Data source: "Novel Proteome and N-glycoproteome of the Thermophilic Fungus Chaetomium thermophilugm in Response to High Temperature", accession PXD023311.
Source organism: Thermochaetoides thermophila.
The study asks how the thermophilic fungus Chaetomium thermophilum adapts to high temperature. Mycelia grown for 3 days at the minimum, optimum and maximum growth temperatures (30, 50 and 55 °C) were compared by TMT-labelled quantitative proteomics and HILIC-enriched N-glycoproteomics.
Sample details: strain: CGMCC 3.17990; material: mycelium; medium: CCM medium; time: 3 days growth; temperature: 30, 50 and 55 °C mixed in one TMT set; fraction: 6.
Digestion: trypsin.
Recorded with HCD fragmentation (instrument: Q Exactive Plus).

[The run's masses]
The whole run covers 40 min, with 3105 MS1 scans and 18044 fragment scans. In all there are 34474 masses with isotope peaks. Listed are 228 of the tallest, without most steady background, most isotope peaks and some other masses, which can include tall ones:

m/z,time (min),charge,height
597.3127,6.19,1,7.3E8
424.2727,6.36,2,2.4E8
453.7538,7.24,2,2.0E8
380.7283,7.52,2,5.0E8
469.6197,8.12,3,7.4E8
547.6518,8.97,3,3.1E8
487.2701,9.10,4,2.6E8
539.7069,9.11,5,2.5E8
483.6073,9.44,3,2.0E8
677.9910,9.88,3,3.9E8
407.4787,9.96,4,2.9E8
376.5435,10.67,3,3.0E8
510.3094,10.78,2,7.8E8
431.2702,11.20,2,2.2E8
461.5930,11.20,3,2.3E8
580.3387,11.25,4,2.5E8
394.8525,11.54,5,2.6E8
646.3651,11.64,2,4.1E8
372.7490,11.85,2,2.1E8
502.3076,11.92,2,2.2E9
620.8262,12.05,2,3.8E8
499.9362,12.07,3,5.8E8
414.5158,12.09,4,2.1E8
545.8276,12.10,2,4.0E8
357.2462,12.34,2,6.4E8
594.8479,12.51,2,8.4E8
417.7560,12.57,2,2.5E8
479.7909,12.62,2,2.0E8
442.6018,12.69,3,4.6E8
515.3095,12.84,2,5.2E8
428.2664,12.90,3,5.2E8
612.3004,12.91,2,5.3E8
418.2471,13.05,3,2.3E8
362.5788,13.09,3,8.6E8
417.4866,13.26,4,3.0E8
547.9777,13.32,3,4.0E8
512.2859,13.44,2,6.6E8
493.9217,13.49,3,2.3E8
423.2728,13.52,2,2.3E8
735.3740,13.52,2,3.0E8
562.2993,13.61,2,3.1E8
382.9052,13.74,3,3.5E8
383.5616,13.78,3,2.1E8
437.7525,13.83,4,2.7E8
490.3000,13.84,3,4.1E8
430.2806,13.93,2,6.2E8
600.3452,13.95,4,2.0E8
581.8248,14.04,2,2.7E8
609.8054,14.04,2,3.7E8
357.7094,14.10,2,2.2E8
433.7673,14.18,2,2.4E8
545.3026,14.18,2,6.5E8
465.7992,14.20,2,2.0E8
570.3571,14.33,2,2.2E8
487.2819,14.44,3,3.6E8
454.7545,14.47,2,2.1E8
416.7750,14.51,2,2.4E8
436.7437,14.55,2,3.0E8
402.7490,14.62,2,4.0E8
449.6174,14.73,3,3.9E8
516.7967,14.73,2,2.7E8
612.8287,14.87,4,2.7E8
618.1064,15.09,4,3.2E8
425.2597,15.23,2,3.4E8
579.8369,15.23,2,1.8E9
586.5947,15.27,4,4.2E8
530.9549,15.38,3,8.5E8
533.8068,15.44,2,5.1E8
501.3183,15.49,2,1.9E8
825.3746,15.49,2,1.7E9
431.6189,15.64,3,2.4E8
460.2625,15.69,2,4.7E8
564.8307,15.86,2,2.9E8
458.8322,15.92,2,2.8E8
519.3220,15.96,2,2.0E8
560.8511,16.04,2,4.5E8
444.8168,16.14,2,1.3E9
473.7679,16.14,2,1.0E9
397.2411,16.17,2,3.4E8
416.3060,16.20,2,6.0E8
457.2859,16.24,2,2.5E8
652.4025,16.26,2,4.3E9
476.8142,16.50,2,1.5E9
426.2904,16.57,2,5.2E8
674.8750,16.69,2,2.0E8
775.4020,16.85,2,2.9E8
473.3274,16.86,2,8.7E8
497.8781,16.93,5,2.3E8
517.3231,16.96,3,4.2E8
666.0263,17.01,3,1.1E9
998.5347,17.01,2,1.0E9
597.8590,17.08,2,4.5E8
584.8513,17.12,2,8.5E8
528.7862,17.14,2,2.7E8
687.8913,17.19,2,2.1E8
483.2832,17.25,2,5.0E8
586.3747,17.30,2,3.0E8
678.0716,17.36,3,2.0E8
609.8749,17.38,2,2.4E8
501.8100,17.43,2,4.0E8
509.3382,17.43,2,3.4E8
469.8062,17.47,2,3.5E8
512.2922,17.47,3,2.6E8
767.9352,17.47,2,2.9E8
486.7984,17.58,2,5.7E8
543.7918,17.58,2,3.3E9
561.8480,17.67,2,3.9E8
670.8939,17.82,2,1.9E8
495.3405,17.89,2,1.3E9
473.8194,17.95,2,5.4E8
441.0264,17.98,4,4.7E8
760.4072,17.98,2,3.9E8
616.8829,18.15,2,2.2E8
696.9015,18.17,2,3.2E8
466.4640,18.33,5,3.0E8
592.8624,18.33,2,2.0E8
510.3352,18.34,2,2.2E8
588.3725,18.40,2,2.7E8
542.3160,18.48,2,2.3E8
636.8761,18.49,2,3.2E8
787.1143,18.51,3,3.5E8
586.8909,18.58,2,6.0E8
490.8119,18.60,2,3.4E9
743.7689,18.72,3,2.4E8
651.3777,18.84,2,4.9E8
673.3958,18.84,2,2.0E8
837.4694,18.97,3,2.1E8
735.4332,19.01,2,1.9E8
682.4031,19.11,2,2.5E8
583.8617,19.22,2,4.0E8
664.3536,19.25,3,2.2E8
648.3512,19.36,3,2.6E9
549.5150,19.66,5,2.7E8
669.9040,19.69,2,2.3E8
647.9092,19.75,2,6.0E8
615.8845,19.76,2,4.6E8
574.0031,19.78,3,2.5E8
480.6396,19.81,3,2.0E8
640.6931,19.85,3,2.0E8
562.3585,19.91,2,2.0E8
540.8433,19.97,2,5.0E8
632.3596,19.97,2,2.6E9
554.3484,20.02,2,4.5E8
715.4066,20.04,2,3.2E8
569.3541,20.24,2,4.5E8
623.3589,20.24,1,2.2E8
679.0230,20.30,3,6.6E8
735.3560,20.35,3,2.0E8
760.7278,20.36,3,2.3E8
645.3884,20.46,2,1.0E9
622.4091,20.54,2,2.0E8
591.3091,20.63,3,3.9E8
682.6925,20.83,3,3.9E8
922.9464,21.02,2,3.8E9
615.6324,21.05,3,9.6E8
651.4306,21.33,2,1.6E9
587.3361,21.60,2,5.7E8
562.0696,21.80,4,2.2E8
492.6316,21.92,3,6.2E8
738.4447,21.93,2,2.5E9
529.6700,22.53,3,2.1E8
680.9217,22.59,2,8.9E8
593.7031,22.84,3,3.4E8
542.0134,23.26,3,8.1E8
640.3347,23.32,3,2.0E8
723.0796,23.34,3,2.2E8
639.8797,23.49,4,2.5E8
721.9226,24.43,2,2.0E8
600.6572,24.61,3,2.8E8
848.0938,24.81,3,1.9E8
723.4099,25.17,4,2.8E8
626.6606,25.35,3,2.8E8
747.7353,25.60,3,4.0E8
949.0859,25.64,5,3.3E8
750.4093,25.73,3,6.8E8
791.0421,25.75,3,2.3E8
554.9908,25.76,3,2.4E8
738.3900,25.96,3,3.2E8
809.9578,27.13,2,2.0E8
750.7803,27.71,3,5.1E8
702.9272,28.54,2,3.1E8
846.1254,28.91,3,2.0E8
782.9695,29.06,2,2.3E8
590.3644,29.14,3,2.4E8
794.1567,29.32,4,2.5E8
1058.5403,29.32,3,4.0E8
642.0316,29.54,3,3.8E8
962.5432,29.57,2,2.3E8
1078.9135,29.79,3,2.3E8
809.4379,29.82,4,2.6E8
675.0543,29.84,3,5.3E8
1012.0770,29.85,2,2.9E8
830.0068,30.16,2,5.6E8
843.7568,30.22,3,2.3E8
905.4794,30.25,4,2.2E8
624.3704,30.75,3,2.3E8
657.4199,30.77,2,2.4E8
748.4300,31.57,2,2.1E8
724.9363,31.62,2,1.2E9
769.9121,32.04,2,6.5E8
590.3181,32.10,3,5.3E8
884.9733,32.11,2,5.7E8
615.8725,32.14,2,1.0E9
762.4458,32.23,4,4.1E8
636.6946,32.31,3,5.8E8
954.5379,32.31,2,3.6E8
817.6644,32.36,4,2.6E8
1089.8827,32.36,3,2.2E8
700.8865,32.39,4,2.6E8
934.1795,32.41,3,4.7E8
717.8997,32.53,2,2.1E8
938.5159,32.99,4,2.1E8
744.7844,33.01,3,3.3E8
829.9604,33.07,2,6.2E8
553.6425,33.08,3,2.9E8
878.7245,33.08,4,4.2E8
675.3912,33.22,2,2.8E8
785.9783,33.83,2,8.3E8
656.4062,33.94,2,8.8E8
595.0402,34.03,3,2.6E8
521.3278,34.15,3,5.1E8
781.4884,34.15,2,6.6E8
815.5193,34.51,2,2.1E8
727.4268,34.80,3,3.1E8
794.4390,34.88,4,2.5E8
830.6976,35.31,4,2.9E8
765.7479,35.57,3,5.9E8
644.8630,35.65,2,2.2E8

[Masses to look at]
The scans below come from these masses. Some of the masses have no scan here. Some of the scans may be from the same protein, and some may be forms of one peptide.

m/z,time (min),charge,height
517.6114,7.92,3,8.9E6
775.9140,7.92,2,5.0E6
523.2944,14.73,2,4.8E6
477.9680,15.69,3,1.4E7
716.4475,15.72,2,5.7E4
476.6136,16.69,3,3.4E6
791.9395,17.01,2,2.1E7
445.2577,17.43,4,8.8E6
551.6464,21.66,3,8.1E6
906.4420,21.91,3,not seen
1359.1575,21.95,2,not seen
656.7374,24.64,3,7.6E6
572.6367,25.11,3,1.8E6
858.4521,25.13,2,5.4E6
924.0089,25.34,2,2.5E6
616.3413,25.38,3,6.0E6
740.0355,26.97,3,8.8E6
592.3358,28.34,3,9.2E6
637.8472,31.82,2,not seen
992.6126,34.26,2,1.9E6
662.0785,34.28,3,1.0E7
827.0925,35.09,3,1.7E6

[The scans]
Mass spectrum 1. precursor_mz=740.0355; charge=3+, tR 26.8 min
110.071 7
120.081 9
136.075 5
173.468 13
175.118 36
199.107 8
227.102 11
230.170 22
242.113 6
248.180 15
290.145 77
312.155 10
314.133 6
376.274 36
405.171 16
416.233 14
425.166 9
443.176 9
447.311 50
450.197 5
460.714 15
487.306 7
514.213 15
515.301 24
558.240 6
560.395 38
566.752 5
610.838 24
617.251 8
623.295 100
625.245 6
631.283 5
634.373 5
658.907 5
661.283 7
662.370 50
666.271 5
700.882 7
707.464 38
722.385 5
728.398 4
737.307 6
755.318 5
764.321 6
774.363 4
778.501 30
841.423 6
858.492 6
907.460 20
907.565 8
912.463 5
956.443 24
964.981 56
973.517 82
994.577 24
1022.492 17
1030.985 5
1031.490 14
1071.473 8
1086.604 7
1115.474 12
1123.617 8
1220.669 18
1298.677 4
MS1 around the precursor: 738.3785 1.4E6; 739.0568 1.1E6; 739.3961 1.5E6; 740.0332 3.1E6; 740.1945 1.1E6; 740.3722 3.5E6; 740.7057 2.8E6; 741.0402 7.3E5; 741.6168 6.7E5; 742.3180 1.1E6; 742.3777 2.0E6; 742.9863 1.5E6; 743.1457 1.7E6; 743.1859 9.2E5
Putative IDs:
1. [TMT6plex]-GEVFPVDIPDRFPDDDR, 99%
From: Probable dipeptidyl-aminopeptidase B (CTHT_0073090, G0SHR4, Chaetomium thermophilum)
Fragment ions: 120.081 F immonium; 175.118 y1+; 230.170 intact tag; 290.145 y2+; 312.155 int PVD; 405.171 y3+; 416.233 b2+; 460.714 y7++; 487.306 a3+; 515.301 b3+; 558.240 y9-NH3++; 566.752 y9++; 617.251 y5+; 623.295 y10++; 634.373 a4+; 662.370 b4+; 764.321 y6+; 858.492 b6+; 907.460 b14++; 964.981 b15++; 973.517 b7+; 1022.492 b16++; 1086.604 b8+; 1115.474 y9-NH3+; 1298.677 b10+

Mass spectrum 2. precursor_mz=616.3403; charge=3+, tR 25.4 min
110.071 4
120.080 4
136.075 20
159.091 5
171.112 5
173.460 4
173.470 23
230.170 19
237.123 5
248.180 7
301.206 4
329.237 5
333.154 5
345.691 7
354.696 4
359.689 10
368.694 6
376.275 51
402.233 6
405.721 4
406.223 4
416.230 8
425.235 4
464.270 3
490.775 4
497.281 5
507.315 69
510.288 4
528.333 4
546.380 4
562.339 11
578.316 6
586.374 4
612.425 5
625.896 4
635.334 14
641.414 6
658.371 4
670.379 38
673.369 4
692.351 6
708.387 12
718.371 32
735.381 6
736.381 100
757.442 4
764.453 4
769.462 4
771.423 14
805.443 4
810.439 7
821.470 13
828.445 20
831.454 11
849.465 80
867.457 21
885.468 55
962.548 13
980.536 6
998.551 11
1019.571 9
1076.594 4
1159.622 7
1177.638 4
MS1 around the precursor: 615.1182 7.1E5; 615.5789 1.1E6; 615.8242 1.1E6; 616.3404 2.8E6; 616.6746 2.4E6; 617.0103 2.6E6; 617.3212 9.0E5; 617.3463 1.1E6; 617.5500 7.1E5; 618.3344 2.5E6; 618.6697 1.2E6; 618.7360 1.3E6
Putative IDs:
1. [TMT6plex]-AYGGGTILGGTYMK[TMT6plex], 99%
From: D-amino-acid oxidase-like protein (CTHT_0037050, G0S7P3, Chaetomium thermophilum)
Fragment ions: 136.075 Y immonium; 171.112 int LG; 230.170 intact tag; 301.206 b1+; 376.275 y1+; 405.721 y5-H2O++; 406.223 y5-H2O++ isotope; 464.270 b2+; 490.775 y7-H2O++; 507.315 y2+; 578.316 b4+; 635.334 b5+; 670.379 y3+; 708.387 a6+; 718.371 b6-H2O+; 736.381 b6+; 771.423 y4+; 810.439 y5-H2O+; 821.470 a7+; 828.445 y5+; 831.454 b7-H2O+; 849.465 b7+; 867.457 y6-H2O+; 885.468 y6+; 962.548 b8+; 980.536 y7-H2O+; 998.551 y7+; 1019.571 b9+; 1076.594 b10+; 1159.622 b11-H2O+; 1177.638 b11+

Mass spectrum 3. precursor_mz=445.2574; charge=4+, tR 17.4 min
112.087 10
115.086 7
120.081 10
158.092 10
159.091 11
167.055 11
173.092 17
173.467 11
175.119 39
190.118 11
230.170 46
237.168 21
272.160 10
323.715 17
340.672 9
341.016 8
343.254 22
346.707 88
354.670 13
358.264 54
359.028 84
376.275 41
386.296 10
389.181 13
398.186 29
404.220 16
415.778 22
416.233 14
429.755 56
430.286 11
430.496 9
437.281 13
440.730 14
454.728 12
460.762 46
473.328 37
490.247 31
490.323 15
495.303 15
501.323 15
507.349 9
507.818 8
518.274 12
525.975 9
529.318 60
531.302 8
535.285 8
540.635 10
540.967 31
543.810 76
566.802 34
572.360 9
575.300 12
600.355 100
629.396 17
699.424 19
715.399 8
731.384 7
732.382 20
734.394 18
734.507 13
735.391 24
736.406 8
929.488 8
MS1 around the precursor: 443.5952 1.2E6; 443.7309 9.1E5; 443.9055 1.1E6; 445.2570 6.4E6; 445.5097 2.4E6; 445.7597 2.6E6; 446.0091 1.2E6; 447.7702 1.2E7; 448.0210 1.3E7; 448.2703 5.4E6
Putative IDs:
1. [TMT6plex]-LFRPDLN[Deamidated]C[Carbamidomethyl]K[TMT6plex]R, 99%
From: Branched-chain-amino-acid aminotransferase (CTHT_0062930, G0SE93, Chaetomium thermophilum)
Fragment ions: 112.087 R-NH3 immonium; 120.081 F immonium; 158.092 y1-NH3+; 175.119 y1+; 230.170 intact tag; 323.715 b3++; 343.254 b1+; 346.707 y3++; 404.220 y4++; 429.755 b5++; 460.762 y5++; 490.323 b2+; 518.274 y6++; 543.810 b7++; 566.802 y7++; 629.396 b3-NH3+

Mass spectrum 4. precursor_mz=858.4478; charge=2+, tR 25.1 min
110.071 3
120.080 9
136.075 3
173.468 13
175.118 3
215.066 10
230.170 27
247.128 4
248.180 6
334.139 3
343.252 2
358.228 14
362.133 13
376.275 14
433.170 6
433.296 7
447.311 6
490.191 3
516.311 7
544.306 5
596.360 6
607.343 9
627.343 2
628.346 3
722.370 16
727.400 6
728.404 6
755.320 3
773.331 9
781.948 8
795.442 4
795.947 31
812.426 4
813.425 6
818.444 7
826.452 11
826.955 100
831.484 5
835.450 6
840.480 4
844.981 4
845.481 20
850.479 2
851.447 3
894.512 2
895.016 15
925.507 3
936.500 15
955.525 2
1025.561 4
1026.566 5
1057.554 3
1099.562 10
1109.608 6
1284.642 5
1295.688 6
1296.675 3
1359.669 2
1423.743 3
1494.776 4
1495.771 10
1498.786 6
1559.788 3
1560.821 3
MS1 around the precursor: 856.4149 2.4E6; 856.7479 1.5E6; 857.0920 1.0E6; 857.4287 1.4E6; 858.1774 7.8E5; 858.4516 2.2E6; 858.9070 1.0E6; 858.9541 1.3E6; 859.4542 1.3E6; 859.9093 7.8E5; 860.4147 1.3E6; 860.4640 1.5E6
Putative IDs:
1. [TMT6plex]-QWM[Oxidation]ANIMYGK[TMT6plex], 90%
From: Branched-chain-amino-acid aminotransferase (CTHT_0062930, G0SE93, Chaetomium thermophilum)
Fragment ions: 136.075 Y immonium; 230.170 intact tag; 358.228 b1+; 376.275 y1+; 433.296 y2+; 516.311 a2+; 544.306 b2+; 596.360 y3+; 627.343 b3-CH4SO+; 727.400 y4+; 812.426 b5-CH4SO+; 826.452 p-CH4SO++; 840.480 y5+; 925.507 b6-CH4SO+; 1025.561 y7+

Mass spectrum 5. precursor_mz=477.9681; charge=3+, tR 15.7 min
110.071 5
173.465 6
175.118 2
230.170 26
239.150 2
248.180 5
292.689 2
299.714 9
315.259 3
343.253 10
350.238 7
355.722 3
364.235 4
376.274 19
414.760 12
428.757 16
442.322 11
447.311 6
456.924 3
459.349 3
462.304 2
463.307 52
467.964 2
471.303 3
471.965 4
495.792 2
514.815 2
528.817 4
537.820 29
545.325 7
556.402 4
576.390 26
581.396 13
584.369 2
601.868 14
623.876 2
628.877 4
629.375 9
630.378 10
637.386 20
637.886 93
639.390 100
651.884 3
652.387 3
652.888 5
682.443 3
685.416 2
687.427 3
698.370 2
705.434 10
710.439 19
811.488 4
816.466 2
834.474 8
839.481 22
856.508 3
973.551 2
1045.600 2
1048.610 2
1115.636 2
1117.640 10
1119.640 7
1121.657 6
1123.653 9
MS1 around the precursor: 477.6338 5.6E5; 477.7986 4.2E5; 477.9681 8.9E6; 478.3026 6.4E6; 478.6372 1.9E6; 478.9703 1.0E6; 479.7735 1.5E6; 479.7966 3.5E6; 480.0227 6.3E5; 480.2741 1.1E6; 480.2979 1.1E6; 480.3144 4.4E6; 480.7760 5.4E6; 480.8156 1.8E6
Putative IDs:
1. [TMT6plex]-LVREELSK[TMT6plex], 99%
From: Uncharacterized protein (CTHT_0060200, G0SEZ1, Chaetomium thermophilum)
Fragment ions: 230.170 intact tag; 299.714 b3++; 315.259 a1+; 343.253 b1+; 355.722 b4-NH3++; 364.235 b4++; 376.274 y1+; 428.757 b5++; 442.322 b2+; 463.307 y2+; 471.965 p-H2O+++; 495.792 y6++; 528.817 b7++; 545.325 y7++; 576.390 y3+; 581.396 b3-NH3+; 687.427 y4-H2O+; 705.434 y4+; 710.439 b4-NH3+; 816.466 y5-H2O+; 834.474 y5+; 839.481 b5-NH3+; 856.508 b5+; 973.551 y6-NH3+

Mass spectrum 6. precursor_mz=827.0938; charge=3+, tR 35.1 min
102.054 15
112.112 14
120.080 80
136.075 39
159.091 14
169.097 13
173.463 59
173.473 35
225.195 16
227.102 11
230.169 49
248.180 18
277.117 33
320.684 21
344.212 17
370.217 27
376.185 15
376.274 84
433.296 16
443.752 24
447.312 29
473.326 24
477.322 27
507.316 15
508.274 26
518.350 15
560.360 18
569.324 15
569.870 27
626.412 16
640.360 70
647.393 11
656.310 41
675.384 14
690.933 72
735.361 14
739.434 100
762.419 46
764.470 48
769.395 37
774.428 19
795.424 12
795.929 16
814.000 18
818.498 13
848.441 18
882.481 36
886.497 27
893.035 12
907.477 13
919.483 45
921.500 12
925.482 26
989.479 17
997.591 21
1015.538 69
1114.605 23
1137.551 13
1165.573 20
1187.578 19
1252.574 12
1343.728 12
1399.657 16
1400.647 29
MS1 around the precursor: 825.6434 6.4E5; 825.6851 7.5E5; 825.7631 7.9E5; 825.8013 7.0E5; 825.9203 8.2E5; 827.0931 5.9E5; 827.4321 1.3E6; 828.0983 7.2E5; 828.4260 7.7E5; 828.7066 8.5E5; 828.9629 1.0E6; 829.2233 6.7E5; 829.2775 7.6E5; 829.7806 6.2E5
Putative IDs:
1. [TMT6plex]-NPQAVFEVLDFYSDM[Oxidation]TK[TMT6plex] with an M+1 precursor, 99%
From: non-specific serine/threonine protein kinase (CTHT_0023350, G0S4S4, Chaetomium thermophilum)
Fragment ions: 102.054 E immonium; 120.080 F immonium; 136.075 Y immonium; 230.169 intact tag; 344.212 b1+; 376.185 int VFE; 376.274 y1+; 477.322 y2+; 560.360 y3-CH4SO+; 569.324 b3+; 640.360 b4+; 675.384 y4-CH4SO+; 739.434 b5+; 762.419 y5-CH4SO+; 886.497 b6+; 925.482 y6-CH4SO+; 989.479 y6+; 1015.538 b7+; 1114.605 b8+; 1187.578 y8-CH4SO+

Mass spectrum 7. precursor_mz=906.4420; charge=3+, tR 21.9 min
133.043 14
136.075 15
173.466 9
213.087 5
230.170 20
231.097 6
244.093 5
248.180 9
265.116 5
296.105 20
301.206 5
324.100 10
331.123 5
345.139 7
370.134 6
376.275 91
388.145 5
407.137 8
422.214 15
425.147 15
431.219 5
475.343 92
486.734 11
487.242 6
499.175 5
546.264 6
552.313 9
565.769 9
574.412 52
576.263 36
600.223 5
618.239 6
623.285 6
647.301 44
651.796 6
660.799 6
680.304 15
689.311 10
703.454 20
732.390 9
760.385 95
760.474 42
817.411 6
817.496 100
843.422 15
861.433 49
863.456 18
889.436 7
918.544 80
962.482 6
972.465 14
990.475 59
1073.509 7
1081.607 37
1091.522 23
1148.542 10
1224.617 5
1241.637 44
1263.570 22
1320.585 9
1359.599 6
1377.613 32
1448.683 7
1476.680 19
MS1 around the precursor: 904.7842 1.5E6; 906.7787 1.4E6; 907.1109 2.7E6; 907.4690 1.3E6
Putative IDs:
1. [TMT6plex]-AC[Carbamidomethyl]DALTETGDGGVC[Carbamidomethyl]YTGGEVVK[TMT6plex], 99%
From: Uncharacterized protein (CTHT_0055120, G0SBX3, Chaetomium thermophilum)
Fragment ions: 133.043 C(cam) immonium; 136.075 Y immonium; 213.087 int TE-H2O; 230.170 intact tag; 231.097 int TE; 244.093 int GGE; 265.116 int YT; 296.105 int C[Carbamidomethyl]Y-CO; 301.206 b1+; 324.100 int C[Carbamidomethyl]Y; 331.123 int TGDG; 345.139 int TGGE; 376.275 y1+; 407.137 int C[Carbamidomethyl]YT-H2O; 425.147 int C[Carbamidomethyl]YT; 475.343 y2+; 574.412 y3+; 576.263 b3+; 647.301 b4+; 703.454 y4+; 732.390 a5+; 760.385 b5+; 760.474 y5+; 817.496 y6+; 843.422 b6-H2O+; 861.433 b6+; 918.544 y7+; 962.482 a7+; 972.465 b7-H2O+; 990.475 b7+; 1073.509 b8-H2O+; 1081.607 y8+; 1091.522 b8+; 1148.542 b9+; 1224.617 y9-NH3+; 1241.637 y9+; 1263.570 b10+; 1320.585 b11+; 1359.599 b12-H2O+; 1377.613 b12+; 1448.683 a13+; 1476.680 b13+

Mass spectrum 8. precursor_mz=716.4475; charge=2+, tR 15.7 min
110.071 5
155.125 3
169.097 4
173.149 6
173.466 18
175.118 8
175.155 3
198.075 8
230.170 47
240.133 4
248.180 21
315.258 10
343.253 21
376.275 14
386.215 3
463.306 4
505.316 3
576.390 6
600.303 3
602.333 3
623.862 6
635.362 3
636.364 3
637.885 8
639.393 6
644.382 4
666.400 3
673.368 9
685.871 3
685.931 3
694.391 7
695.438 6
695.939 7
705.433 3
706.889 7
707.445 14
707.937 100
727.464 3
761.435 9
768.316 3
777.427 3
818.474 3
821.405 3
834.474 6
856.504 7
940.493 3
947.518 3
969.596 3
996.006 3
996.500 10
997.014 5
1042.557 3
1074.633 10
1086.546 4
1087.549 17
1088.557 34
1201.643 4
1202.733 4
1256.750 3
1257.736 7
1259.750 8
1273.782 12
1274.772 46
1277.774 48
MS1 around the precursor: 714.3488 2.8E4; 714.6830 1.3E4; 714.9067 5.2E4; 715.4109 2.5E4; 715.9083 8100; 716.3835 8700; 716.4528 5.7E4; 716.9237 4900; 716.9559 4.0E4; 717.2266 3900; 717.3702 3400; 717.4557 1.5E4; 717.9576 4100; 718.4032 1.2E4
The same neutral mass as scan 5, in a different charge state and at about the same time. Recurring here: scan 5's b1+, b5+, y1+, y2+, y3+, y4+ and y5+.
Putative IDs:
1. [TMT6plex]-LVREELSK[TMT6plex], 99%
From: Uncharacterized protein (CTHT_0060200, G0SEZ1, Chaetomium thermophilum)
Fragment ions: 230.170 intact tag; 315.258 a1+; 343.253 b1+; 376.275 y1+; 463.306 y2+; 576.390 y3+; 705.433 y4+; 707.445 p-H2O++; 707.937 p-NH3++; 727.464 b4+; 834.474 y5+; 856.504 b5+; 969.596 b6+

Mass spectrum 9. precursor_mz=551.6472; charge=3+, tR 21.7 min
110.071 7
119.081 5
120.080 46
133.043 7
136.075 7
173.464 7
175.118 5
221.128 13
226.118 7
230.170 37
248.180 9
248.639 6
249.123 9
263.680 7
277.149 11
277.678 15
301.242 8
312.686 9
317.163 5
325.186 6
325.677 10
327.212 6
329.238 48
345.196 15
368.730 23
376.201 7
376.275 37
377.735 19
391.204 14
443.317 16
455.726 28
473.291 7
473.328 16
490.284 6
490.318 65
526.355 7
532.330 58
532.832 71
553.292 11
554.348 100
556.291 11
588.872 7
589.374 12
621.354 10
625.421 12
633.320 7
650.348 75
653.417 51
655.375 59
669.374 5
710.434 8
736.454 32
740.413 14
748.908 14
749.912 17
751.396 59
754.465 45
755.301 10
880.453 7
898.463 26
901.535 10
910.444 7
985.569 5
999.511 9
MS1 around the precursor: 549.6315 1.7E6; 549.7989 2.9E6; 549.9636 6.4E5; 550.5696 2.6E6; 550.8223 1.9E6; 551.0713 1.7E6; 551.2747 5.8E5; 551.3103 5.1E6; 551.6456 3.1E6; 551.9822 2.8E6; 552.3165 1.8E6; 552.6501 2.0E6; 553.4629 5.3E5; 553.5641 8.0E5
Putative IDs:
1. [TMT6plex]-VPQVTFTC[Carbamidomethyl]NK[TMT6plex] with an M+1 precursor, 99%
From: Uncharacterized protein (CTHT_0055120, G0SBX3, Chaetomium thermophilum)
Fragment ions: 120.080 F immonium; 133.043 C(cam) immonium; 221.128 int TF-CO; 226.118 int PQ; 230.170 intact tag; 249.123 int TF; 301.242 a1+; 317.163 y3-NH3++; 325.186 int PQV; 325.677 y3++; 329.238 b1+; 376.201 y4++; 376.275 y1+; 473.291 y2-NH3+; 490.318 y2+; 526.355 a3+; 554.348 b3+; 625.421 a4+; 633.320 y3-NH3+; 650.348 y3+; 653.417 b4+; 736.454 b5-H2O+; 751.396 y4+; 754.465 b5+; 880.453 y5-H2O+; 898.463 y5+; 901.535 b6+; 999.511 y6+

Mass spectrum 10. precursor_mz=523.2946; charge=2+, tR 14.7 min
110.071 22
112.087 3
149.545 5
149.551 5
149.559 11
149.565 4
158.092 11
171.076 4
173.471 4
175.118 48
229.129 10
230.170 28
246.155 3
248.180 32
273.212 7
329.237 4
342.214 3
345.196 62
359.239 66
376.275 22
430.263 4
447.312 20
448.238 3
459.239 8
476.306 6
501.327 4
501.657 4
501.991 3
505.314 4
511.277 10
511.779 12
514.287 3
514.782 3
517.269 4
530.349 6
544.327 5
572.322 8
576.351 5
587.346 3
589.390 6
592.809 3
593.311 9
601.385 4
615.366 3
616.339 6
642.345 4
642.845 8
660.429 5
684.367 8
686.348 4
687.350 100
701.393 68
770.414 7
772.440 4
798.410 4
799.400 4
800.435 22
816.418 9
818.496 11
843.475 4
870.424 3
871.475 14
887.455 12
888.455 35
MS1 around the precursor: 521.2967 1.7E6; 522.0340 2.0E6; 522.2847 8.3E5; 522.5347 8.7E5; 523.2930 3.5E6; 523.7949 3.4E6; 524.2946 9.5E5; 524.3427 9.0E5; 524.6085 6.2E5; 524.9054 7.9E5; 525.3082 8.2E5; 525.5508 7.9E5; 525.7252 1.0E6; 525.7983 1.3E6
Putative IDs:
1. [TMT6plex]-N[Deamidated]NLDLAR, 99%
From: Putative proteasome regulatory protein (CTHT_0008900, G0S065, Chaetomium thermophilum)
Fragment ions: 112.087 R-NH3 immonium; 158.092 y1-NH3+; 175.118 y1+; 229.129 y2-NH3+; 230.170 intact tag; 246.155 y2+; 342.214 y3-NH3+; 345.196 b1+; 359.239 y3+; 459.239 b2+; 514.287 p-H2O++; 514.782 p-NH3++; 544.327 a3+; 572.322 b3+; 587.346 y5+; 684.367 y6-NH3+; 687.350 b4+; 701.393 y6+; 772.440 a5+; 800.435 b5+; 843.475 a6+; 871.475 b6+

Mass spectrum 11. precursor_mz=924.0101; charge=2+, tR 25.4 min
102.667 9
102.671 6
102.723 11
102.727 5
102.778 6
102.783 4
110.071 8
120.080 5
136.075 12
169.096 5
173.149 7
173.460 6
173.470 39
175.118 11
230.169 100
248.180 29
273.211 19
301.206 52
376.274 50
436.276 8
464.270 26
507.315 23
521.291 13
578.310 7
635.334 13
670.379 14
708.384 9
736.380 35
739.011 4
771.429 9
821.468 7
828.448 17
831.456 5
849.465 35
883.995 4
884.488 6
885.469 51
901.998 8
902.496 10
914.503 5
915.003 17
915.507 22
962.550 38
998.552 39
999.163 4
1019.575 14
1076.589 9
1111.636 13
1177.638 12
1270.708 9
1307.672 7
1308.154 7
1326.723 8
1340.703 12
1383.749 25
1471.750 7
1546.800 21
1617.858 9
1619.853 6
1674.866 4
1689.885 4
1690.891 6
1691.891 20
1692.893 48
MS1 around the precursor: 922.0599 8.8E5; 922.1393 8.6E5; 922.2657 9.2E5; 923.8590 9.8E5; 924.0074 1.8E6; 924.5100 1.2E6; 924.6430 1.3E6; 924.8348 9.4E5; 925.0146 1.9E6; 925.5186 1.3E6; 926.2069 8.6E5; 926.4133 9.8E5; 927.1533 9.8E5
Same neutral mass as scan 2, in a different charge state and at about the same time. The peaks in common include scan 2's b11+, y1+, y2+, y3+, y4+, y5+, y6+ and y7+.
Putative IDs:
1. [TMT6plex]-AYGGGTILGGTYMK[TMT6plex], 99%
From: D-amino-acid oxidase-like protein (CTHT_0037050, G0S7P3, Chaetomium thermophilum)
Fragment ions: 136.075 Y immonium; 230.169 intact tag; 273.211 a1+; 301.206 b1+; 376.274 y1+; 436.276 a2+; 464.270 b2+; 507.315 y2+; 521.291 b3+; 578.310 b4+; 635.334 b5+; 670.379 y3+; 708.384 a6+; 736.380 b6+; 771.429 y4+; 821.468 a7+; 828.448 y5+; 831.456 b7-H2O+; 849.465 b7+; 885.469 y6+; 915.003 p-H2O++; 915.507 p-H2O++ isotope; 962.550 b8+; 998.552 y7+; 1019.575 b9+; 1076.589 b10+; 1111.636 y8+; 1177.638 b11+; 1326.723 y11+; 1340.703 b12+; 1383.749 y12+; 1471.750 b13+; 1546.800 y13+

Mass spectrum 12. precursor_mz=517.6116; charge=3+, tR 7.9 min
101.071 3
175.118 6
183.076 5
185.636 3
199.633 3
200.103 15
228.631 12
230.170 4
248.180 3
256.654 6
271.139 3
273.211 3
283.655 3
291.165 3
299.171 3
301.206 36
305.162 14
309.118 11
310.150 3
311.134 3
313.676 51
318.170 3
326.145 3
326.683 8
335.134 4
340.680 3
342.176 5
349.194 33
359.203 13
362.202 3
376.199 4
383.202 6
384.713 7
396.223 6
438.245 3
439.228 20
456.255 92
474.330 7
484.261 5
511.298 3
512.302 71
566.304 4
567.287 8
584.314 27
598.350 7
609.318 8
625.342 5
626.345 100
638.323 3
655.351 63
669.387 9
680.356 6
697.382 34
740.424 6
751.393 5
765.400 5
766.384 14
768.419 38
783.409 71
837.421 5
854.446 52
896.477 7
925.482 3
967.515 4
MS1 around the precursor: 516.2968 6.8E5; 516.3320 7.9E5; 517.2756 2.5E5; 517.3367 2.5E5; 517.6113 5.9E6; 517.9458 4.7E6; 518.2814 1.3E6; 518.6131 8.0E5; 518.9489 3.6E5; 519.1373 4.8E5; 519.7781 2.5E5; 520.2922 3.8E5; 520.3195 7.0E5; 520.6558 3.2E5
Putative IDs:
1. [TMT6plex]-APNNAAQAQPPSR, 99%
From: non-specific serine/threonine protein kinase (CTHT_0023350, G0S4S4, Chaetomium thermophilum)
Fragment ions: 101.071 Q immonium; 175.118 y1+; 200.103 int AQ; 228.631 y4++; 230.170 intact tag; 271.139 int AAQ; 273.211 a1+; 283.655 y5-H2O++; 301.206 b1+; 326.145 int PNN; 342.176 y3-NH3+; 359.203 y3+; 383.202 y7-H2O++; 438.245 y4-H2O+; 439.228 y4-NH3+; 456.255 y4+; 512.302 b3+; 566.304 y5-H2O+; 567.287 y5-NH3+; 584.314 y5+; 598.350 a4+; 609.318 b4-NH3+; 626.345 b4+; 638.323 y6-NH3+; 655.351 y6+; 669.387 a5+; 680.356 b5-NH3+; 697.382 b5+; 740.424 a6+; 751.393 b6-NH3+; 765.400 y7-H2O+; 766.384 y7-NH3+; 768.419 b6+; 783.409 y7+; 837.421 y8-NH3+; 854.446 y8+; 896.477 b7+; 925.482 y9+; 967.515 b8+

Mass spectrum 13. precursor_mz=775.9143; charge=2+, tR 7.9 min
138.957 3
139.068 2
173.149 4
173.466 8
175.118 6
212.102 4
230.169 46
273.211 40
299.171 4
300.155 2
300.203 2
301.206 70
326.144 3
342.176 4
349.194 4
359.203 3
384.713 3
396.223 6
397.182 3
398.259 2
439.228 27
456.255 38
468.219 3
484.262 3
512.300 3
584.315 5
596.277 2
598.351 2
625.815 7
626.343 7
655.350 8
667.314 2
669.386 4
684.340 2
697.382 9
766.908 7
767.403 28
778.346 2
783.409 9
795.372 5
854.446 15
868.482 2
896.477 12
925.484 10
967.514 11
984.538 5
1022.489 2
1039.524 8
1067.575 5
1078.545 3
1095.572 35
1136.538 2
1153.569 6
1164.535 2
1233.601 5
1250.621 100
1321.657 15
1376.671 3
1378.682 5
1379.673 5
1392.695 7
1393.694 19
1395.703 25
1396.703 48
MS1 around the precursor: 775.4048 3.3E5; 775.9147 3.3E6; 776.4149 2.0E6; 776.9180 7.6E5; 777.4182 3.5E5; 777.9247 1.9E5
The same neutral mass as scan 12, at another charge and at about the same time. Shared peaks include that scan's y1+, y3+, y4+, y5+, y6+, y7+, y8+ and y9+.
Putative IDs:
1. [TMT6plex]-APNNAAQAQPPSR, 99%
From: non-specific serine/threonine protein kinase (CTHT_0023350, G0S4S4, Chaetomium thermophilum)
Fragment ions: 175.118 y1+; 212.102 int PN; 230.169 intact tag; 273.211 a1+; 301.206 b1+; 326.144 int PNN; 342.176 y3-NH3+; 359.203 y3+; 397.182 int PNNA; 398.259 b2+; 439.228 y4-NH3+; 456.255 y4+; 468.219 int PNNAA; 512.300 b3+; 584.315 y5+; 596.277 int PNNAAQ; 598.351 a4+; 625.815 y12++; 626.343 b4+; 655.350 y6+; 669.386 a5+; 697.382 b5+; 766.908 p-H2O++; 767.403 p-NH3++; 783.409 y7+; 854.446 y8+; 868.482 a7+; 896.477 b7+; 925.484 y9+; 967.514 b8+; 1039.524 y10+; 1067.575 a9+; 1078.545 b9-NH3+; 1095.572 b9+; 1136.538 y11-NH3+; 1153.569 y11+; 1233.601 y12-NH3+; 1250.621 y12+

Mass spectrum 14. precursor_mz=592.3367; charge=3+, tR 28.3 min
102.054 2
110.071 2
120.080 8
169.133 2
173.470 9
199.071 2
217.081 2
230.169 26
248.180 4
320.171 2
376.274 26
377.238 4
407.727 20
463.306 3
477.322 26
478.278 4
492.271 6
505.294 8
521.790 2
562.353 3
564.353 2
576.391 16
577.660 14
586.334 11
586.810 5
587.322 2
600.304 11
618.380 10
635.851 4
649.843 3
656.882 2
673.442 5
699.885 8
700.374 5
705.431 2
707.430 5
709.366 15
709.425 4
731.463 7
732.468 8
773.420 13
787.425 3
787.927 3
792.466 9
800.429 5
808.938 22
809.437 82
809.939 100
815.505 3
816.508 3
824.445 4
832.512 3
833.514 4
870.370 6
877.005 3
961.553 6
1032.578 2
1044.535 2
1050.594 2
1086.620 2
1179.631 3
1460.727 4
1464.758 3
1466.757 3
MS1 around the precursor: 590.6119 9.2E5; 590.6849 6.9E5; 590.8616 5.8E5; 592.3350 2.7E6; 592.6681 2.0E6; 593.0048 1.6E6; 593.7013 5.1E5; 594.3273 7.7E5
Putative IDs: no confident match

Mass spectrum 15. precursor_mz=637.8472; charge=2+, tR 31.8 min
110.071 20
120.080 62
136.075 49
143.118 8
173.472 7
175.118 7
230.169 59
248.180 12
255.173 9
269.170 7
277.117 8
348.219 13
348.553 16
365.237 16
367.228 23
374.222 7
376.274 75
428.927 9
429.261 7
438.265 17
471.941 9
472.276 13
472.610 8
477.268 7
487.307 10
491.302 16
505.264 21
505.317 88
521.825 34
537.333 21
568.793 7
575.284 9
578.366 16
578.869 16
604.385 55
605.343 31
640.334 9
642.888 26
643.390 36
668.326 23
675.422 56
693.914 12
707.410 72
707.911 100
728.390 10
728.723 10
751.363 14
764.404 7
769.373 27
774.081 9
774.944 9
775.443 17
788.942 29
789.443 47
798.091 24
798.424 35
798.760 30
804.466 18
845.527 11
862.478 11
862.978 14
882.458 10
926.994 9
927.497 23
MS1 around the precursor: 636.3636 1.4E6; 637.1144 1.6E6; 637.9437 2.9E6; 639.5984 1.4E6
Putative IDs: unknown

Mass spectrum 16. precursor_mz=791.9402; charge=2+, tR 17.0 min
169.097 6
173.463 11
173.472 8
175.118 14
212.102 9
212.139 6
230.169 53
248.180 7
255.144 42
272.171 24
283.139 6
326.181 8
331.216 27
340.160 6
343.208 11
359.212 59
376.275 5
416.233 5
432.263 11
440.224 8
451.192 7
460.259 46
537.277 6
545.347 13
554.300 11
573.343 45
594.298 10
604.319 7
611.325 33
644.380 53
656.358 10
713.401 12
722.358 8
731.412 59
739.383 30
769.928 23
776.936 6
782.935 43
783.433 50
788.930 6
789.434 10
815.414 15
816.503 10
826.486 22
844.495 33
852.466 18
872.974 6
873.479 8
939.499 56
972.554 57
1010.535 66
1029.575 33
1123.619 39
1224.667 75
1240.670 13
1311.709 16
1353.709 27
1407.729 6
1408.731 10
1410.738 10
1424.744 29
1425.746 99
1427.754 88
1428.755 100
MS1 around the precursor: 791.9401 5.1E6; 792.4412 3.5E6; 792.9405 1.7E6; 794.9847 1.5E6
Putative IDs:
1. [TMT6plex]-ETLASIQGPNAPR, 99%
From: Methylenetetrahydrofolate dehydrogenase [NAD(+)] (CTHT_0009210, G0S093, Chaetomium thermophilum)
Fragment ions: 169.097 int AP; 175.118 y1+; 212.102 int PN; 230.169 intact tag; 255.144 y2-NH3+; 272.171 y2+; 283.139 int QGP; 326.181 y3-NH3+; 331.216 a1+; 340.160 int GPNA; 343.208 y3+; 359.212 b1+; 432.263 a2+; 440.224 y4-NH3+; 460.259 b2+; 537.277 y5-NH3+; 545.347 a3+; 554.300 y5+; 573.343 b3+; 594.298 y6-NH3+; 604.319 y12-NH3++; 611.325 y6+; 644.380 b4+; 713.401 b5-H2O+; 722.358 y7-NH3+; 731.412 b5+; 739.383 y7+; 782.935 p-H2O++; 783.433 p-NH3++; 816.503 a6+; 826.486 b6-H2O+; 844.495 b6+; 852.466 y8+; 939.499 y9+; 972.554 b7+; 1010.535 y10+; 1029.575 b8+; 1123.619 y11+; 1224.667 y12+; 1240.670 b10+; 1311.709 b11+

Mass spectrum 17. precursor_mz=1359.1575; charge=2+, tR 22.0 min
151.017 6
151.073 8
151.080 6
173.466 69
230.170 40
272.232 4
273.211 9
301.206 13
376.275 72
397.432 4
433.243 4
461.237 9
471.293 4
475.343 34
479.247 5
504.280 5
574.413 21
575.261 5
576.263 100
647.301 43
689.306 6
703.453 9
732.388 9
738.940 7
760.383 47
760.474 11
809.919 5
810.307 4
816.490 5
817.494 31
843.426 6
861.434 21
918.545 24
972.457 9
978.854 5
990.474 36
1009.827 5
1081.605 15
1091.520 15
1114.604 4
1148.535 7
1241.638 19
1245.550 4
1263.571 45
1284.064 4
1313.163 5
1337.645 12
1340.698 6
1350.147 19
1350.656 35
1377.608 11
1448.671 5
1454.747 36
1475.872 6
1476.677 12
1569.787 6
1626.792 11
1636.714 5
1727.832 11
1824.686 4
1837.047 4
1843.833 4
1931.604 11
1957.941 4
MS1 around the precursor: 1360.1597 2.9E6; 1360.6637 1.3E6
The same neutral mass as scan 7, in a different charge state and at about the same time. Shared peaks include scan 7's y2+, y3+, y4+, y5+, y6+, y7+, y8+ and y9+.
Putative IDs:
1. [TMT6plex]-AC[Carbamidomethyl]DALTETGDGGVC[Carbamidomethyl]YTGGEVVK[TMT6plex], 99%
From: Uncharacterized protein (CTHT_0055120, G0SBX3, Chaetomium thermophilum)
Fragment ions: 230.170 intact tag; 273.211 a1+; 301.206 b1+; 376.275 y1+; 433.243 a2+; 461.237 b2+; 475.343 y2+; 574.413 y3+; 576.263 b3+; 647.301 b4+; 703.453 y4+; 732.388 a5+; 760.383 b5+; 760.474 y5+; 817.494 y6+; 843.426 b6-H2O+; 861.434 b6+; 918.545 y7+; 972.457 b7-H2O+; 990.474 b7+; 1081.605 y8+; 1091.520 b8+; 1148.535 b9+; 1241.638 y9+; 1245.550 b10-H2O+; 1263.571 b10+; 1340.698 y10+; 1350.147 p-H2O++; 1350.656 p-NH3++; 1377.608 b12+; 1454.747 y12+; 1476.677 b13+; 1569.787 y13+; 1626.792 y14+; 1636.714 b14+; 1727.832 y15+; 1957.941 y17+

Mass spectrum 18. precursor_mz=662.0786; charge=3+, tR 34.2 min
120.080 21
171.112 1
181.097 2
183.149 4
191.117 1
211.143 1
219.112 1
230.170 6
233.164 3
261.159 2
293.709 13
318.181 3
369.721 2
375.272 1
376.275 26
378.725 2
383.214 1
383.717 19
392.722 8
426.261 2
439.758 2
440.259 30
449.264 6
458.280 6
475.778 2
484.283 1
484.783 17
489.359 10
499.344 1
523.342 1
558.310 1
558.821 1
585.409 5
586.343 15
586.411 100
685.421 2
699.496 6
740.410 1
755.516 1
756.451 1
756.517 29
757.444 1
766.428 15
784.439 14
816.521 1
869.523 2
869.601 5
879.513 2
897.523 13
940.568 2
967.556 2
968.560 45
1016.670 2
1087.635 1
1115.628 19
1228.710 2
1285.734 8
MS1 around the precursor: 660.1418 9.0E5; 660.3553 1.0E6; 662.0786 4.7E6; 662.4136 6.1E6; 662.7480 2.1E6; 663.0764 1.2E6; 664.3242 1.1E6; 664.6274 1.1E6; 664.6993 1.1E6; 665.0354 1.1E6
Putative IDs:
1. [TMT6plex]-IDQPTLAFIGLPIK[TMT6plex], 99%
From: Flavin-containing monooxygenase-like protein (CTHT_0062130, G0SE21, Chaetomium thermophilum)
Fragment ions: 120.080 F immonium; 171.112 int IG; 183.149 int LP-CO; 191.117 int AF-CO; 211.143 int LP; 219.112 int AF; 230.170 intact tag; 233.164 int FI-CO; 261.159 int FI; 293.709 y3++; 318.181 int FIG; 376.275 y1+; 458.280 b2+; 489.359 y2+; 586.343 b3+; 586.411 y3+; 699.496 y4+; 756.517 y5+; 766.428 b5-H2O+; 784.439 b5+; 869.523 a6+; 869.601 y6+; 879.513 b6-H2O+; 897.523 b6+; 940.568 a7+; 968.560 b7+; 1016.670 y7+; 1087.635 a8+; 1115.628 b8+; 1228.710 b9+; 1285.734 b10+

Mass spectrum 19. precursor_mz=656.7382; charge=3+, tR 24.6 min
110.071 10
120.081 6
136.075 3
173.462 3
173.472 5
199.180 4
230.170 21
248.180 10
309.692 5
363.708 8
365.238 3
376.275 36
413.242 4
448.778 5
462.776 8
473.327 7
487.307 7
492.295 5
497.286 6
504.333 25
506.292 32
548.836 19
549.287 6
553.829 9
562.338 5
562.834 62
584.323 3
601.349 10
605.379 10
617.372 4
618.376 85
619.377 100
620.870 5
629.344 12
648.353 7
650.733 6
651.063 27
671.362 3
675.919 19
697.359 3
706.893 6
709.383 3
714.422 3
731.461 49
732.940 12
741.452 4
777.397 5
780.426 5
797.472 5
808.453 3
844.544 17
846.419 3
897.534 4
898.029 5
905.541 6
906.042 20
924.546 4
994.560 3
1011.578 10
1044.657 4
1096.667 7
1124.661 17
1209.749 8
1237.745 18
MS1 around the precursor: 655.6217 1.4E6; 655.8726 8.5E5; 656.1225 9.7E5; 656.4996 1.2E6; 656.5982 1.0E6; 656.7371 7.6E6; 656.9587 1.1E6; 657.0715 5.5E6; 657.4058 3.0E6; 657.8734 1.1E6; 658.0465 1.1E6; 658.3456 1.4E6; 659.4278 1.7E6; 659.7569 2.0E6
Putative IDs:
1. [TMT6plex]-NRPEVVSLLINQK[TMT6plex], 99%
From: Putative proteasome regulatory protein (CTHT_0008900, G0S065, Chaetomium thermophilum)
Fragment ions: 230.170 intact tag; 309.692 y3++; 363.708 b4++; 376.275 y1+; 413.242 b5++; 462.776 b6++; 487.307 y2-NH3+; 497.286 b7-H2O++; 504.333 y2+; 506.292 b7++; 553.829 b8-H2O++; 562.834 b8++; 601.349 y3-NH3+; 618.376 y3+; 619.377 b9++; 650.733 p-H2O+++; 651.063 p-NH3+++; 675.919 b10++; 709.383 b4-NH3+; 731.461 y4+; 732.940 b11++; 808.453 b5-NH3+; 844.544 y5+; 924.546 b6+; 1011.578 b7+; 1044.657 y7+; 1096.667 a8+; 1124.661 b8+; 1209.749 a9+; 1237.745 b9+

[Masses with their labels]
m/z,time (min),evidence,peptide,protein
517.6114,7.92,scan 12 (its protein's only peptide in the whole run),[TMT6plex]-APNNAAQAQPPSR,non-specific serine/threonine protein kinase (G0S4S4) (rests on one peptide)
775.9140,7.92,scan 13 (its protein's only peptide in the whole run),[TMT6plex]-APNNAAQAQPPSR,non-specific serine/threonine protein kinase (G0S4S4) (rests on one peptide)
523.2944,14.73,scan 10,[TMT6plex]-N[Deamidated]NLDLAR,Putative proteasome regulatory protein (G0S065)
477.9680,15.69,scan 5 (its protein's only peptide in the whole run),[TMT6plex]-LVREELSK[TMT6plex],Uncharacterized protein (G0SEZ1) (rests on one peptide)
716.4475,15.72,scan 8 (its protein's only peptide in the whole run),[TMT6plex]-LVREELSK[TMT6plex],Uncharacterized protein (G0SEZ1) (rests on one peptide)
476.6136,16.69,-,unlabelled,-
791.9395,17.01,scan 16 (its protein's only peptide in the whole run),[TMT6plex]-ETLASIQGPNAPR,Methylenetetrahydrofolate dehydrogenase [NAD(+)] (G0S093) (rests on one peptide)
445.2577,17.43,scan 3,[TMT6plex]-LFRPDLN[Deamidated]C[Carbamidomethyl]K[TMT6plex]R,Branched-chain-amino-acid aminotransferase (G0SE93)
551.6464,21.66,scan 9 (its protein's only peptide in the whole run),[TMT6plex]-VPQVTFTC[Carbamidomethyl]NK[TMT6plex] with an M+1 precursor,Uncharacterized protein (G0SBX3) (rests on one peptide)
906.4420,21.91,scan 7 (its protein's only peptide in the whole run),[TMT6plex]-AC[Carbamidomethyl]DALTETGDGGVC[Carbamidomethyl]YTGGEVVK[TMT6plex],Uncharacterized protein (G0SBX3) (rests on one peptide)
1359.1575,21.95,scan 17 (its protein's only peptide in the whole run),[TMT6plex]-AC[Carbamidomethyl]DALTETGDGGVC[Carbamidomethyl]YTGGEVVK[TMT6plex],Uncharacterized protein (G0SBX3) (rests on one peptide)
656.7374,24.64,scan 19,[TMT6plex]-NRPEVVSLLINQK[TMT6plex],Putative proteasome regulatory protein (G0S065)
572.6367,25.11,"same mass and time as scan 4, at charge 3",[TMT6plex]-QWM[Oxidation]ANIMYGK[TMT6plex],Branched-chain-amino-acid aminotransferase (G0SE93)
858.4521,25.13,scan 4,[TMT6plex]-QWM[Oxidation]ANIMYGK[TMT6plex],Branched-chain-amino-acid aminotransferase (G0SE93)
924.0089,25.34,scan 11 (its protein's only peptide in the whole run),[TMT6plex]-AYGGGTILGGTYMK[TMT6plex],D-amino-acid oxidase-like protein (G0S7P3) (rests on one peptide)
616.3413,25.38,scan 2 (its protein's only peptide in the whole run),[TMT6plex]-AYGGGTILGGTYMK[TMT6plex],D-amino-acid oxidase-like protein (G0S7P3) (rests on one peptide)
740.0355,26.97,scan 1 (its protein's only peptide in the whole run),[TMT6plex]-GEVFPVDIPDRFPDDDR,Probable dipeptidyl-aminopeptidase B (G0SHR4) (rests on one peptide)
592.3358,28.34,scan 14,unlabelled,-
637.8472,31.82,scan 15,unlabelled,-
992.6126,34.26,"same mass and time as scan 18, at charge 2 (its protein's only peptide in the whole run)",[TMT6plex]-IDQPTLAFIGLPIK[TMT6plex],Flavin-containing monooxygenase-like protein (G0SE21) (rests on one peptide)
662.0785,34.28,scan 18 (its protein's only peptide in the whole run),[TMT6plex]-IDQPTLAFIGLPIK[TMT6plex],Flavin-containing monooxygenase-like protein (G0SE21) (rests on one peptide)
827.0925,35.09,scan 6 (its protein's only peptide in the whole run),[TMT6plex]-NPQAVFEVLDFYSDM[Oxidation]TK[TMT6plex] with an M+1 precursor,non-specific serine/threonine protein kinase (G0S4S4) (rests on one peptide)

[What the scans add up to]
- Scans 3 and 4: 2 peptides of Branched-chain-amino-acid aminotransferase (CTHT_0062930, G0SE93, Chaetomium thermophilum). These scans cover residues 131-140 and 393-402 of its 415 residues.
- Scans 6, 12 and 13: 2 peptides of non-specific serine/threonine protein kinase (CTHT_0023350, G0S4S4, Chaetomium thermophilum). These scans cover residues 235-251 and 475-487 of its 842 residues.
- Scans 7, 9 and 17: 2 peptides of Uncharacterized protein (CTHT_0055120, G0SBX3, Chaetomium thermophilum). These scans cover residues 126-147 and 168-177 of its 1077 residues.
- Scans 10 and 19: 2 peptides of Putative proteasome regulatory protein (CTHT_0008900, G0S065, Chaetomium thermophilum). These scans cover residues 52-64 and 120-126 of its 238 residues.